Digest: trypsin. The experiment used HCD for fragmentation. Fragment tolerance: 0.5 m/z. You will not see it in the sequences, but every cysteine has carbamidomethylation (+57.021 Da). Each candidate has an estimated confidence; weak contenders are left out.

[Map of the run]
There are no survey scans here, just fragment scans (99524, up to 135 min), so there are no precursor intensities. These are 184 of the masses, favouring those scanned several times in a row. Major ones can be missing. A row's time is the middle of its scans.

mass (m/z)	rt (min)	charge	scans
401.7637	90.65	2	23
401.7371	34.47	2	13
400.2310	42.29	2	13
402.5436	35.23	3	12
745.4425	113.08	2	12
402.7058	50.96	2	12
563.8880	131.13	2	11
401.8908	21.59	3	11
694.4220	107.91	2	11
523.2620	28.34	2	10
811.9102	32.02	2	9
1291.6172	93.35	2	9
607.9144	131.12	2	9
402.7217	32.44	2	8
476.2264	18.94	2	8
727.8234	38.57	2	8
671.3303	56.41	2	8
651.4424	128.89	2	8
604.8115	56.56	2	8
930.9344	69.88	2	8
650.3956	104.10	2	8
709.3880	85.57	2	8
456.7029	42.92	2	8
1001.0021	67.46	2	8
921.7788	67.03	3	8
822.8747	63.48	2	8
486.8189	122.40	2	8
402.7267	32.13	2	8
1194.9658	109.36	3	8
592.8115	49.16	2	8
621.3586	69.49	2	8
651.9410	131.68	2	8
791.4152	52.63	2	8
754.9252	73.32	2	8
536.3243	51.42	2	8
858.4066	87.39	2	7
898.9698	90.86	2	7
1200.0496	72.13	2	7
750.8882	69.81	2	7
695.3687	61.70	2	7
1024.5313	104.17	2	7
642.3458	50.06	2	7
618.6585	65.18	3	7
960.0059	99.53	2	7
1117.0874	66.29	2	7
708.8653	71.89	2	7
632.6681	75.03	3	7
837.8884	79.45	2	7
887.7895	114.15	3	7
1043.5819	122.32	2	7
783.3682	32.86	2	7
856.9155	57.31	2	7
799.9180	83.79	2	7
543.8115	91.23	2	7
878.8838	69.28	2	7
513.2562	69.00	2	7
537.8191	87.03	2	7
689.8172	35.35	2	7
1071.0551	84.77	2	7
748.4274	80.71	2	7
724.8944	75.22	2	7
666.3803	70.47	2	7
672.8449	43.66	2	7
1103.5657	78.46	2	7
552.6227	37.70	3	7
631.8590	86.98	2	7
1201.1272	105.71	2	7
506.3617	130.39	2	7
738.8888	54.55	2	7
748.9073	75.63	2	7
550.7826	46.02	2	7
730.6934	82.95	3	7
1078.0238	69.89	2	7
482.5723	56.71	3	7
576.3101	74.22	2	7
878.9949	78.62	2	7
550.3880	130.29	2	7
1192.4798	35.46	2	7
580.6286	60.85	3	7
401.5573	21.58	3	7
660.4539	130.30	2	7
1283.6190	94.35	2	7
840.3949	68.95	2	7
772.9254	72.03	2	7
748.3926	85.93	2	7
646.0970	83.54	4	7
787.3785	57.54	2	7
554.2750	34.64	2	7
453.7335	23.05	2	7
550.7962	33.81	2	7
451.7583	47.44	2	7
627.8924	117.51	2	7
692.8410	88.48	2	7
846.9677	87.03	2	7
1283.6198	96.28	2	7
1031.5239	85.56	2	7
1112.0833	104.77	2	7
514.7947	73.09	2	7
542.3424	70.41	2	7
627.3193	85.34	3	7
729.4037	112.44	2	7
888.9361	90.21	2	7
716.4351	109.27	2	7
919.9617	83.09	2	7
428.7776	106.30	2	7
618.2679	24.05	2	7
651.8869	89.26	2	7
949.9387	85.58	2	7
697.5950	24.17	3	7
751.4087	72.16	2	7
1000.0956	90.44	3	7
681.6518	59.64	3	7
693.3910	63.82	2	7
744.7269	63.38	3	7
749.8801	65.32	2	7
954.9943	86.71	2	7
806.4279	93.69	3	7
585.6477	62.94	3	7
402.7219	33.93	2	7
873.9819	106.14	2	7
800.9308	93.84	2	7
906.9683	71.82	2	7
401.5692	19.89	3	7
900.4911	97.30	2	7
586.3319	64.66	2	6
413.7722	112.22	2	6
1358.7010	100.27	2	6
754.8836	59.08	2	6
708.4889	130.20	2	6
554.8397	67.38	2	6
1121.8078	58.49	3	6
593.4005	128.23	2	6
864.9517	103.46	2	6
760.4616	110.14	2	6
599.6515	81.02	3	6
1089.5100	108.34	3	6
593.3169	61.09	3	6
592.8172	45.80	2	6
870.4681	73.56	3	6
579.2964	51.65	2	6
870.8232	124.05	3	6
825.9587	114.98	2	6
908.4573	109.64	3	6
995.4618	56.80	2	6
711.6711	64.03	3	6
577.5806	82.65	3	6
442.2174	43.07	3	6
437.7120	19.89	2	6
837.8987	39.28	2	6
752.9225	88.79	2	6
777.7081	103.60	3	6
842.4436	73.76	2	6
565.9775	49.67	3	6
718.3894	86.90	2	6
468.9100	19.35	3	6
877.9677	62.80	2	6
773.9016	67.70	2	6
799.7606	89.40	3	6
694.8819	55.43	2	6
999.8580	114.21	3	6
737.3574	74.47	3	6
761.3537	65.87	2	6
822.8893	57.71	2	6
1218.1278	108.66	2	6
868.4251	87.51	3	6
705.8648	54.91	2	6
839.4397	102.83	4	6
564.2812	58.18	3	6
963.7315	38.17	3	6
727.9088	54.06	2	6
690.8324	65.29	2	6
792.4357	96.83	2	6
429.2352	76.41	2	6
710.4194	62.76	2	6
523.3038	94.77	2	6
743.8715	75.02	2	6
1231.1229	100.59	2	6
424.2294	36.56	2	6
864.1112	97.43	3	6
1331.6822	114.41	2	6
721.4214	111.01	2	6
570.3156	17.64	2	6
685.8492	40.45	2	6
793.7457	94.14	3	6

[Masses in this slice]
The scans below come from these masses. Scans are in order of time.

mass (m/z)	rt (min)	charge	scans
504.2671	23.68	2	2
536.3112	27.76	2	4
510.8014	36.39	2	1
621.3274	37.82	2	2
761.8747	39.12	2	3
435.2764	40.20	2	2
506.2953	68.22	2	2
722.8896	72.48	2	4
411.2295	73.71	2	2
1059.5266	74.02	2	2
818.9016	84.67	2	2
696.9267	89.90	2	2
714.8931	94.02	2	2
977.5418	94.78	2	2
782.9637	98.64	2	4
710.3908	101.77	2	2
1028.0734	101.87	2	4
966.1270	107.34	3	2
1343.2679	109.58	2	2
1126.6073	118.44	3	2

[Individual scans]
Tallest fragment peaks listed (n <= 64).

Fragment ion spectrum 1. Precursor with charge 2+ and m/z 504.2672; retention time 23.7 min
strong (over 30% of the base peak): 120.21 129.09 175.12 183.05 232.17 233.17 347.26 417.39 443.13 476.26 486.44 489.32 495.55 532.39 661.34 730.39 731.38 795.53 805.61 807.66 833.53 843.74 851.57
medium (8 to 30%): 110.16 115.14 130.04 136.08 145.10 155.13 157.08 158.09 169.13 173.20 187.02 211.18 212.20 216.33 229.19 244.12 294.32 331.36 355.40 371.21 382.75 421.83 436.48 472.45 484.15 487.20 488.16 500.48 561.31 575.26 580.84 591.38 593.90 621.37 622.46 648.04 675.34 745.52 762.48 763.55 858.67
Assignments: y1-H2O = 157.08 | y1-NH3 = 158.09 | y1 = 175.12 | y2-NH3 = 229.19 | a2 = 233.17 | y3 = 347.26 | b3 = 417.39 | y4 = 476.26 | precursor-H2O(2+) = 495.55 | b4 = 532.39 | y5 = 591.38 | b5 = 661.34 | b6 = 762.48 | b7 = 833.53
Hits:
#1 FLRDETAR (confidence 99%)

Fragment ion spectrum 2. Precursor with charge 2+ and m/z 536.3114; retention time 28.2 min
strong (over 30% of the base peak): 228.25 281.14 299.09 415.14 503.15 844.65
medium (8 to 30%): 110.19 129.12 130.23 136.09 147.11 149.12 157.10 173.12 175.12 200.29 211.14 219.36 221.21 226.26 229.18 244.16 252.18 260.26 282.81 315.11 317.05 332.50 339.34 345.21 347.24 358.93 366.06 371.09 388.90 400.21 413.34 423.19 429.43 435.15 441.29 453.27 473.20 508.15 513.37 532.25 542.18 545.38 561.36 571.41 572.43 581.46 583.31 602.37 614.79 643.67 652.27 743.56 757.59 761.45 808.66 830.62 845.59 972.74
Assignments: y1-H2O = 129.12 | y1 = 147.11 | a2 = 200.29 | b2-NH3 = 211.14 | b2 = 228.25 | b3 = 315.11 | y3 = 345.21 | y6 = 572.43 | y8 = 757.59 | y9 = 844.65 | y9 isotope = 845.59 | y10 = 972.74
Hits:
#1 VQSGQGGIVVK (confidence 99%)

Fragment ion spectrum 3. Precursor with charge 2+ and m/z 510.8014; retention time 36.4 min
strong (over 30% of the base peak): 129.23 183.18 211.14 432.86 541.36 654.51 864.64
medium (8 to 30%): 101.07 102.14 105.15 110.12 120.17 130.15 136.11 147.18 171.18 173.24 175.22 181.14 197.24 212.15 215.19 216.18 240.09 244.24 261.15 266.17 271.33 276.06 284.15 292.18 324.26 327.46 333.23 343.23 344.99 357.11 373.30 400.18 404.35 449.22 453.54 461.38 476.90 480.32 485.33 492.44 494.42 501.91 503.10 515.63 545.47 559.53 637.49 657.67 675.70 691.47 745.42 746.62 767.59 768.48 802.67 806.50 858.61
Assignments: immonium H = 110.12 | a2 = 129.23 | y1 = 175.22 | y5(2+) = 271.33 | y3 = 333.23 | y4 = 404.35 | y8(2+) = 432.86 | precursor-H2O(2+) = 501.91 | y5 = 541.36 | y6-NH3 = 637.49 | y6 = 654.51 | y7 = 767.59 | y7 isotope = 768.48 | y8 = 864.64
Hits:
#1 GVPLLHAGTR (confidence 99%)

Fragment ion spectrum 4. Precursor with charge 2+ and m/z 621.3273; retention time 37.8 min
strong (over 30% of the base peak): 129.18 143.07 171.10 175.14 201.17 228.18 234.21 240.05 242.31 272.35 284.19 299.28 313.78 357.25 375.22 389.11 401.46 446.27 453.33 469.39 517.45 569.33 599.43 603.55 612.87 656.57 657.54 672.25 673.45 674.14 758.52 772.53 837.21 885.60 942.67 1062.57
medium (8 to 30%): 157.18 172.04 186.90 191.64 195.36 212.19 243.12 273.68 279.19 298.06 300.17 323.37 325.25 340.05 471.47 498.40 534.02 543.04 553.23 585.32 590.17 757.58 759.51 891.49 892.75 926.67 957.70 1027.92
Assignments: y1-H2O = 129.18 | y2 = 234.21 | a3 = 272.35 | b3 = 300.17 | b4 = 357.25 | y4 = 446.27 | b5-NH3 = 453.33 | y5 = 517.45 | b6 = 569.33 | y7 = 673.45 | y8 = 772.53 | y9 = 885.60 | y10 = 942.67
Hits:
#1 NGQGIVGVAPDSK (confidence 99%)

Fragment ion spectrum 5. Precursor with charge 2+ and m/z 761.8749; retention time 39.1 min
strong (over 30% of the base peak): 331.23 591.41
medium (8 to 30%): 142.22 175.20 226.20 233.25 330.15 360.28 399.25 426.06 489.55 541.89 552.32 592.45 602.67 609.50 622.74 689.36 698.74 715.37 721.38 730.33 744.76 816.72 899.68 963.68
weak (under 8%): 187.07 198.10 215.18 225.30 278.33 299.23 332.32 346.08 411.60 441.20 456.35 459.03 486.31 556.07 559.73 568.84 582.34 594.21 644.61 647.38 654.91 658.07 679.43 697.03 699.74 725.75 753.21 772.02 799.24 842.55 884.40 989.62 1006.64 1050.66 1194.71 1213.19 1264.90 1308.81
Assignments: y1 = 175.20 | b2 = 215.18 | b3 = 330.15 | y3 = 360.28 | y4 = 489.55 | y5 = 602.67 | y11(2+) = 654.91 | a6 = 679.43 | b6-H2O = 689.36 | y6 = 715.37 | precursor-H2O(2+) = 753.21 | y7 = 816.72 | y8 = 963.68 | a9 = 1006.64 | y11 = 1308.81
Hits:
#1 LTDDDM[+15.9949]TIIEGKR (confidence 99%)

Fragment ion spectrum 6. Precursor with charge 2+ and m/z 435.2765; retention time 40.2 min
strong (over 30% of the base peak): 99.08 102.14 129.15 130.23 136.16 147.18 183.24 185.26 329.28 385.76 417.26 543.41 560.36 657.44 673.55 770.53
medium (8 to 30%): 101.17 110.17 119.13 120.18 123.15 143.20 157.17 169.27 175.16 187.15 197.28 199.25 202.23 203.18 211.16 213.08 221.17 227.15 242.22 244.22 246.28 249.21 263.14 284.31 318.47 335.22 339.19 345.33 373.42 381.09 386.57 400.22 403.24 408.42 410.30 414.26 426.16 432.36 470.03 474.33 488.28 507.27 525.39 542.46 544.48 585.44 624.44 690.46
Assignments: y1-H2O = 129.15 | y1 = 147.18 | a2 = 169.27 | b2 = 197.28 | y2 = 246.28 | y3 = 345.33 | y7(2+) = 385.76 | y4 = 432.36 | b5-H2O = 507.27 | b5 = 525.39 | y5 = 560.36 | b6 = 624.44 | y6 = 673.55 | y7 = 770.53
Hits:
#1 VPLQSVVK (confidence 99%)

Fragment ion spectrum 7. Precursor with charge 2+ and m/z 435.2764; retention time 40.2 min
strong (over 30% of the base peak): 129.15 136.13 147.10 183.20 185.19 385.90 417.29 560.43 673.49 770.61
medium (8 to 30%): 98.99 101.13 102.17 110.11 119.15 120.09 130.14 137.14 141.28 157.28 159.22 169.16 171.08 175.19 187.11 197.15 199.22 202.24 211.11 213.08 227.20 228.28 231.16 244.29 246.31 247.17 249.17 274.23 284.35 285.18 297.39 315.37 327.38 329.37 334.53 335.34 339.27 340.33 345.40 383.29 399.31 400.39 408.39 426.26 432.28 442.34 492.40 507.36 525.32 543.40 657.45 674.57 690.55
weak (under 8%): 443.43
The same precursor as scan 6 and at about the same time. The peaks in common include scan 6's y1, y2, y3, y4, y5, y6, y7 and y7(2+).
Assignments: y1-H2O = 129.15 | y1 = 147.10 | a2 = 169.16 | b2 = 197.15 | y2 = 246.31 | y3-H2O = 327.38 | y3 = 345.40 | y7(2+) = 385.90 | precursor-H2O(2+) = 426.26 | y4 = 432.28 | b5-H2O = 507.36 | b5 = 525.32 | y5 = 560.43 | y6 = 673.49 | y6 isotope = 674.57 | y7 = 770.61
Hits:
#1 VPLQSVVK (confidence 99%)

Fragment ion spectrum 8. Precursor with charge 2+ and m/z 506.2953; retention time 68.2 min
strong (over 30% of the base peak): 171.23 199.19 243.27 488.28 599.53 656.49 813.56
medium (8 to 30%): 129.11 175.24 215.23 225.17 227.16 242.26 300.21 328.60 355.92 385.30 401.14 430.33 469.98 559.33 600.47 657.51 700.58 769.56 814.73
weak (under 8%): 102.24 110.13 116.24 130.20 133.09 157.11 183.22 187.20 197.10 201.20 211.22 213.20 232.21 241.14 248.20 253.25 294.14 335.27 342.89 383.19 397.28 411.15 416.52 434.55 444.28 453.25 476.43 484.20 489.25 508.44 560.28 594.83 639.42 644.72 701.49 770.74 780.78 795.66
Assignments: a1 = 102.24 | y1-H2O = 157.11 | y1 = 175.24 | a2 = 215.23 | b2-H2O = 225.17 | b2 = 243.27 | y3-NH3 = 300.21 | y7(2+) = 385.30 | y4 = 430.33 | y5 = 559.33 | y5 isotope = 560.28 | y6-NH3 = 639.42 | y6 = 656.49 | y6 isotope = 657.51 | y7 = 769.56 | y7 isotope = 770.74
Hits:
#1 ELLPELAAR (confidence 99%)

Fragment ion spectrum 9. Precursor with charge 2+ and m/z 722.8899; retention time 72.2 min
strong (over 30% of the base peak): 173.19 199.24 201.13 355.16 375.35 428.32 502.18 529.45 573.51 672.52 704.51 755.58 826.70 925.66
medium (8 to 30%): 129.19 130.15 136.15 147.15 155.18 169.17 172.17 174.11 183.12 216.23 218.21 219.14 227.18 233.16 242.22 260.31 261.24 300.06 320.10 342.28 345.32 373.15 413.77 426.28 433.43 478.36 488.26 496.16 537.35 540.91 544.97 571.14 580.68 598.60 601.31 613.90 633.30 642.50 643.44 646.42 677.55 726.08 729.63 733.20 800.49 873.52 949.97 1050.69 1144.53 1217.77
Assignments: y1-H2O = 129.19 | y1-NH3 = 130.15 | y1 = 147.15 | a2 = 173.19 | b2-H2O = 183.12 | b2 = 201.13 | y2 = 218.21 | b4-H2O = 355.16 | b4 = 373.15 | y4 = 428.32 | b5-H2O = 502.18 | y5 = 529.45 | b6-H2O = 601.31 | y6 = 642.50 | y7 = 755.58 | y8 = 826.70 | y9 = 925.66
Hits:
#1 EAGDM[+15.9949]VALLTPIAK (confidence 99%)

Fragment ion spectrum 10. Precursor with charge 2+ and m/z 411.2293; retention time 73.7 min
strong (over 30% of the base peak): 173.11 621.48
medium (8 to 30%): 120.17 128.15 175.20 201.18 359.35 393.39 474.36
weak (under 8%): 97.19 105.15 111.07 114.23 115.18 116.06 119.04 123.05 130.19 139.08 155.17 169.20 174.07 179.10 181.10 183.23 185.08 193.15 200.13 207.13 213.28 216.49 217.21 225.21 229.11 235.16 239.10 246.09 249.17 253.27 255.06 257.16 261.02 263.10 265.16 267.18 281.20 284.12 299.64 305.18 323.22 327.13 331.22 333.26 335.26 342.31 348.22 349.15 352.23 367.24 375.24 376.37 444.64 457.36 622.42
Assignments: immonium F = 120.17 | a2 = 173.11 | y1 = 175.20 | b2-H2O = 183.23 | b2 = 201.18 | y3-NH3 = 342.31 | b3 = 348.22 | y3 = 359.35 | y4-NH3 = 457.36 | y4 = 474.36 | y5 = 621.48 | y5 isotope = 622.42
Hits:
#1 SIFDLAR (confidence 99%)

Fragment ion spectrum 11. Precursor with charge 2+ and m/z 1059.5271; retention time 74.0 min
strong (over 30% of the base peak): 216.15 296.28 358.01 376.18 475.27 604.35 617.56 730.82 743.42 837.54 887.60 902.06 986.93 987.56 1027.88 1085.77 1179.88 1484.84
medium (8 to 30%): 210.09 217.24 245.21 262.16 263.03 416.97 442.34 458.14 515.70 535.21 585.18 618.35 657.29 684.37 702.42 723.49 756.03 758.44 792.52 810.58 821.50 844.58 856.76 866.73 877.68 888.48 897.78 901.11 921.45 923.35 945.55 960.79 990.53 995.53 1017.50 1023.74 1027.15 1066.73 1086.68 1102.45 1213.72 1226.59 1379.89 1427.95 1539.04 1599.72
Assignments: y4 = 475.27 | y5 = 604.35 | y6-NH3 = 702.42 | b8 = 792.52 | y8 = 887.60 | y8 isotope = 888.48 | y10 = 1085.77 | y10 isotope = 1086.68 | b12-H2O = 1213.72 | y13 = 1427.95 | y14 = 1484.84
Hits:
#1 DTFAAQGTQLVVPADEATQR (confidence 99%)

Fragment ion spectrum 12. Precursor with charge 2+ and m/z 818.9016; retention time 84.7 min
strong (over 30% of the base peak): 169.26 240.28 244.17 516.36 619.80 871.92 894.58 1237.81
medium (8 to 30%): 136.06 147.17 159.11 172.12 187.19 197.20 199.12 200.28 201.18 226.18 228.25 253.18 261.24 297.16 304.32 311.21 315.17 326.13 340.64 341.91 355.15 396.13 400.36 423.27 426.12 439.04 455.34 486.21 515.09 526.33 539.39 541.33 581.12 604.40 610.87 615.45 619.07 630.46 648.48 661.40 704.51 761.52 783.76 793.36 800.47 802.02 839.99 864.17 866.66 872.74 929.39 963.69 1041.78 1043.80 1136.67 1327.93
Assignments: immonium Y = 136.06 | b2 = 172.12 | b4 = 400.36 | y10(2+) = 619.80 | y7 = 894.58 | y8 = 1041.78 | y10 = 1237.81
Hits:
#1 GNLDPVFEEQYLGR (confidence 90%)

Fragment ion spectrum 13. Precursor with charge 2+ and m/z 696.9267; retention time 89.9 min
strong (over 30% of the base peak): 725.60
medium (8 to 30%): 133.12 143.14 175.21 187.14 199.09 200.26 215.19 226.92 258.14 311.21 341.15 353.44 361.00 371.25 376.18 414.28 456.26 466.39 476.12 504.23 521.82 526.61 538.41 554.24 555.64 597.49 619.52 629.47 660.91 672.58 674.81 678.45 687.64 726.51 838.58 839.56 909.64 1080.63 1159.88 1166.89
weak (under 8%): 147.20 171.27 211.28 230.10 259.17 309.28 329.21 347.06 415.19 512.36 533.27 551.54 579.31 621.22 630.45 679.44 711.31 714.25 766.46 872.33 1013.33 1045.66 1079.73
Assignments: y1 = 147.20 | a2 = 199.09 | b4-H2O = 353.44 | b4 = 371.25 | a5 = 456.26 | b5-H2O = 466.39 | b6 = 555.64 | y7 = 725.60 | y7 isotope = 726.51 | y8 = 838.58 | y9 = 909.64 | y11 = 1079.73 | y12 = 1166.89
Hits:
#1 LLSGLALPPAAELK (confidence 98%)

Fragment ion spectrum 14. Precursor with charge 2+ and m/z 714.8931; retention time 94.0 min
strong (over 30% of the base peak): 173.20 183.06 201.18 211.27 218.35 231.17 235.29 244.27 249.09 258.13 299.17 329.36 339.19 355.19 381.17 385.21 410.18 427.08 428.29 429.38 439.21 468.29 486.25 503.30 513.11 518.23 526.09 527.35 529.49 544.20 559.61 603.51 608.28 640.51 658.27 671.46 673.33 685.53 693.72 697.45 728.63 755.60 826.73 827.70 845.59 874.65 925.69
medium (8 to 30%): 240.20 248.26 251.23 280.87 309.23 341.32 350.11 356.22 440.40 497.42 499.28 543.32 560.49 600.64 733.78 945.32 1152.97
Compared with scan 9, the neutral mass is about 15.99 Da lighter. Shared peaks include scan 9's b2, y2, y4, y5, y7, y8 and y9.
Assignments: a2 = 173.20 | b2 = 201.18 | y2 = 218.35 | b3-H2O = 240.20 | b3 = 258.13 | b4-H2O = 355.19 | y4 = 428.29 | b5-H2O = 486.25 | y5 = 529.49 | y7 = 755.60 | y8 = 826.73 | y9 = 925.69
Hits:
#1 EAGDMVALLTPIAK (confidence 99%)

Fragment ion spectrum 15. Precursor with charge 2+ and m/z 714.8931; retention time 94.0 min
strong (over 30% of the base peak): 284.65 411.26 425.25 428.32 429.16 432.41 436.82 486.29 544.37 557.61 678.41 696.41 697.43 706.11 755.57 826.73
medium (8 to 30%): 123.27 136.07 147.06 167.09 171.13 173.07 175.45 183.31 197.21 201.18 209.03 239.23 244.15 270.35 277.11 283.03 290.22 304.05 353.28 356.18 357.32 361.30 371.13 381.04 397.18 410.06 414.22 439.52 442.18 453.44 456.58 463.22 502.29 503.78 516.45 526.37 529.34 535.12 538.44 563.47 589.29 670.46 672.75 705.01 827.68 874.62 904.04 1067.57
Same precursor as scan 14 and at about the same time. Shared peaks include scan 14's b2, y4, y5, y7 and y8.
Assignments: y1 = 147.06 | a2 = 173.07 | b2 = 201.18 | y4 = 428.32 | y4 isotope = 429.16 | b5-H2O = 486.29 | y5 = 529.34 | precursor-H2O(2+) = 706.11 | y7 = 755.57 | y8 = 826.73 | y8 isotope = 827.68
Hits:
#1 EAGDMVALLTPIAK (confidence 98%)

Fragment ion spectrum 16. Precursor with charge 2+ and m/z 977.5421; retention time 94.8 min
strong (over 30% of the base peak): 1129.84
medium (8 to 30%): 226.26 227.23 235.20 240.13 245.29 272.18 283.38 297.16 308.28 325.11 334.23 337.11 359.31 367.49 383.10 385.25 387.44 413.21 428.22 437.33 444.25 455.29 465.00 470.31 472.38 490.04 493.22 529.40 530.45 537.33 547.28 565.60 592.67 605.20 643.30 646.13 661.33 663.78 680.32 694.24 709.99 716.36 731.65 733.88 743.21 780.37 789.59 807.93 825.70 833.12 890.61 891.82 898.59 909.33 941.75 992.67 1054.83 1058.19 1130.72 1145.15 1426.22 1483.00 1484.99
Assignments: y3-H2O = 308.28 | b5 = 472.38 | b6 = 529.40 | y12(2+) = 565.60 | y9 = 890.61 | y12 = 1129.84 | y12 isotope = 1130.72 | y16 = 1483.00
Hits:
#1 AGLETGPQAPAAAPLILGHIG (confidence 90%)

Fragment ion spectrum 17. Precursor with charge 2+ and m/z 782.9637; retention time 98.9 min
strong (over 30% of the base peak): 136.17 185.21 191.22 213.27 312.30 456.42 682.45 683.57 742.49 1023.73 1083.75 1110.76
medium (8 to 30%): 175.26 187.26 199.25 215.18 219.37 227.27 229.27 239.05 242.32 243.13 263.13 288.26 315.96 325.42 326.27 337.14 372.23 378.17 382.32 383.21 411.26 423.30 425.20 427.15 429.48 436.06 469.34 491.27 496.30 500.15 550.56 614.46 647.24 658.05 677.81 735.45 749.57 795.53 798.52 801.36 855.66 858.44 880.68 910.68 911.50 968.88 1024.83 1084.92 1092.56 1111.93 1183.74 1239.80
Assignments: a2 = 185.21 | b2 = 213.27 | y2-H2O = 242.32 | b3 = 326.27 | y4 = 456.42 | y6 = 682.45 | y7 = 795.53 | a8 = 855.66 | y8 = 910.68 | y9 = 1023.73 | y9 isotope = 1024.83 | y10 = 1110.76 | y10 isotope = 1111.93 | y11 = 1239.80
Hits:
#1 VLLESIDIPEPVIK (confidence 99%)

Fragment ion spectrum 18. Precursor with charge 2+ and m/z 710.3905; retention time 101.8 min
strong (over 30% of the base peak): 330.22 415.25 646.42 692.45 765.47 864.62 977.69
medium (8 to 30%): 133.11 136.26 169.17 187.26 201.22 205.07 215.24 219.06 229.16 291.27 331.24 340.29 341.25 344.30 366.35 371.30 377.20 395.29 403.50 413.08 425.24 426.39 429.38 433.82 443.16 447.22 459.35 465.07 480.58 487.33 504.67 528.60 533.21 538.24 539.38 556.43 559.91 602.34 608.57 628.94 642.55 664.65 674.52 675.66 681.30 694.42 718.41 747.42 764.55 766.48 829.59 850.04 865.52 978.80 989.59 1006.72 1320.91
Assignments: a2 = 187.26 | y2-NH3 = 201.22 | b2 = 215.24 | b3 = 330.22 | a4 or y4-NH3 = 415.25 | b4-H2O = 425.24 | b4 = 443.16 | b5 = 556.43 | y7 = 765.47 | y8 = 864.62 | y8 isotope = 865.52 | y9 = 977.69 | y9 isotope = 978.80 | y12 = 1320.91
Hits:
#1 VDDIIVFDALTAK (confidence 99%)

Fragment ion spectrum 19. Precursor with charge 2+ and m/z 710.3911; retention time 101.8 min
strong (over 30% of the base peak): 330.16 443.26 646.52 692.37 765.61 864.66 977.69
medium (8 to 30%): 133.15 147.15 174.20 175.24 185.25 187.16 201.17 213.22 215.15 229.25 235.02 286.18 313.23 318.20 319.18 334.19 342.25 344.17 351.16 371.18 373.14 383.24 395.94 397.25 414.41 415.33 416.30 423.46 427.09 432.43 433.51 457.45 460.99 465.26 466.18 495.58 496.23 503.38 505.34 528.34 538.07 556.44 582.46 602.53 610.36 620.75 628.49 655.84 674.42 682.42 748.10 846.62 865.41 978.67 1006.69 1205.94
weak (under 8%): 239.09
Same precursor as scan 18 and at about the same time. Shared peaks include scan 18's b2, b3, b4, b5, y7, y8 and y9.
Assignments: y1 = 147.15 | a2 = 187.16 | y2-NH3 = 201.17 | b2 = 215.15 | y3 = 319.18 | b3 = 330.16 | y7(2+) = 383.24 | y4-NH3 or a4 = 415.33 | y4 = 432.43 | b4 = 443.26 | y5 = 503.38 | a5 = 528.34 | b5 = 556.44 | y7 = 765.61 | y8 = 864.66 | y9 = 977.69 | y9 isotope = 978.67
Hits:
#1 VDDIIVFDALTAK (confidence 99%)

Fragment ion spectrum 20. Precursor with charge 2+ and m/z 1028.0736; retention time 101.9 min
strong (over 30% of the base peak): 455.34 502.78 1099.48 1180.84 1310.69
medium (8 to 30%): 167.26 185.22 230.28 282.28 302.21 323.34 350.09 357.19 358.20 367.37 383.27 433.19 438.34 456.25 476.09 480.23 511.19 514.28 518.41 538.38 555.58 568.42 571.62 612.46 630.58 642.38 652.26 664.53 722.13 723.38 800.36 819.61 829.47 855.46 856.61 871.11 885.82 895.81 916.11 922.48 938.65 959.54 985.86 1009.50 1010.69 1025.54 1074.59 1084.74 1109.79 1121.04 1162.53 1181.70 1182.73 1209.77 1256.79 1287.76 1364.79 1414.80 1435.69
Assignments: b3 = 302.21 | y3 = 358.20 | y4-NH3 = 438.34 | y4 = 455.34 | y4 isotope = 456.25 | y5 = 568.42 | b7-H2O = 642.38 | b9-H2O = 856.61 | y8 = 895.81 | y9 = 1010.69 | y11 = 1180.84 | y11 isotope = 1181.70 | b13-H2O = 1256.79
Hits:
#1 LSTTSGITIGIDDIVLPPNK selected as M+1 (confidence 85%)

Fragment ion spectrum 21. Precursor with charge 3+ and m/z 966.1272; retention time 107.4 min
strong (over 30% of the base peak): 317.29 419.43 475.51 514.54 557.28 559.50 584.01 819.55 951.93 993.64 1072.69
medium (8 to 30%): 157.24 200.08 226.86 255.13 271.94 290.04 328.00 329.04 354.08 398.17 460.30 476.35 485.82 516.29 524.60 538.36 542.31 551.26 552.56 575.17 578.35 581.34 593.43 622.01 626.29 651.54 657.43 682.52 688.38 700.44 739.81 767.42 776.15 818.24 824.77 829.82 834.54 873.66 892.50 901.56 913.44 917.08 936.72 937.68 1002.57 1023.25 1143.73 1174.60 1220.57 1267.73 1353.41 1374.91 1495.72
Assignments: a2 = 157.24 | y3 = 317.29 | y5 = 559.50 | b9 = 873.66 | y8 = 936.72 | y8 isotope = 937.68 | b18(2+) = 951.93 | y9 = 993.64 | b10 = 1002.57 | y11 or y22(2+) = 1220.57 | b13 = 1374.91
Hits:
#1 LAGTLQAFAEENEGDENIGDYVNQLGK selected as M+1 (confidence 90%)

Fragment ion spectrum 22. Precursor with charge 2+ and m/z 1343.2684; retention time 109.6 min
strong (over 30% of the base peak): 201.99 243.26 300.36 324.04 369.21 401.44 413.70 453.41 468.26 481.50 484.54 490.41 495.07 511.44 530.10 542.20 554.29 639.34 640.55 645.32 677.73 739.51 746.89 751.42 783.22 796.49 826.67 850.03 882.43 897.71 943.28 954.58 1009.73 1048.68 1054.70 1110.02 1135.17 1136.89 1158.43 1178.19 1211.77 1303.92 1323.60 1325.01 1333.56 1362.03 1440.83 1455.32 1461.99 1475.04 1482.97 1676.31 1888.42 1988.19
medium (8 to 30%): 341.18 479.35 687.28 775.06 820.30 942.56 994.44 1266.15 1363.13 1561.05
Assignments: b3 = 300.36 | y3-H2O = 341.18 | b6-H2O = 511.44 | y7 = 739.51 | y8 = 826.67 | y19(2+) = 994.44 | y23(2+) = 1158.43 | b13 = 1211.77 | b14 = 1325.01 | y13 = 1362.03 | y13 isotope = 1363.13 | y14 = 1475.04 | y18 = 1888.42
Hits:
#1 LVSAGTVAVNVAEIPNPNISAPLVALR (confidence 90%)

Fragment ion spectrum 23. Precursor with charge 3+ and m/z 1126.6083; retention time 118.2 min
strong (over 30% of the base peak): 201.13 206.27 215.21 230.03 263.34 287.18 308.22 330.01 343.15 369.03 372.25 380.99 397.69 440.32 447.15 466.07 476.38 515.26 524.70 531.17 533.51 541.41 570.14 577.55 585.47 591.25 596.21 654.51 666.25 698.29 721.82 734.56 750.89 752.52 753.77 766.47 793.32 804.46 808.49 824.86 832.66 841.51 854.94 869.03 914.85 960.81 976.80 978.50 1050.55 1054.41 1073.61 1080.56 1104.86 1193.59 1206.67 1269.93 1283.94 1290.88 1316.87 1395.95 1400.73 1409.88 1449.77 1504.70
Assignments: no ion series assigned
Hits: unidentified

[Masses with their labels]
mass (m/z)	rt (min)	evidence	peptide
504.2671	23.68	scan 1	FLRDETAR
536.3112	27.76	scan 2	VQSGQGGIVVK
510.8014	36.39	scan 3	GVPLLHAGTR
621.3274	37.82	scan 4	NGQGIVGVAPDSK
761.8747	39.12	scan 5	LTDDDM[+15.9949]TIIEGKR
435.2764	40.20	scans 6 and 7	VPLQSVVK
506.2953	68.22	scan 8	ELLPELAAR
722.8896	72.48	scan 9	EAGDM[+15.9949]VALLTPIAK
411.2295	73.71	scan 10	SIFDLAR
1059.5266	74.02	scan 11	DTFAAQGTQLVVPADEATQR
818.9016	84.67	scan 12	GNLDPVFEEQYLGR
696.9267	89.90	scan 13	LLSGLALPPAAELK
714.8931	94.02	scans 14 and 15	EAGDMVALLTPIAK
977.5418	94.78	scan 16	AGLETGPQAPAAAPLILGHIG
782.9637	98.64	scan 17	VLLESIDIPEPVIK
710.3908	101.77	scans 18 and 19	VDDIIVFDALTAK
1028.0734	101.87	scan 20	LSTTSGITIGIDDIVLPPNK selected as M+1
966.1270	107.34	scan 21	LAGTLQAFAEENEGDENIGDYVNQLGK selected as M+1
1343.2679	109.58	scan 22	LVSAGTVAVNVAEIPNPNISAPLVALR
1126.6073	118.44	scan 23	not assigned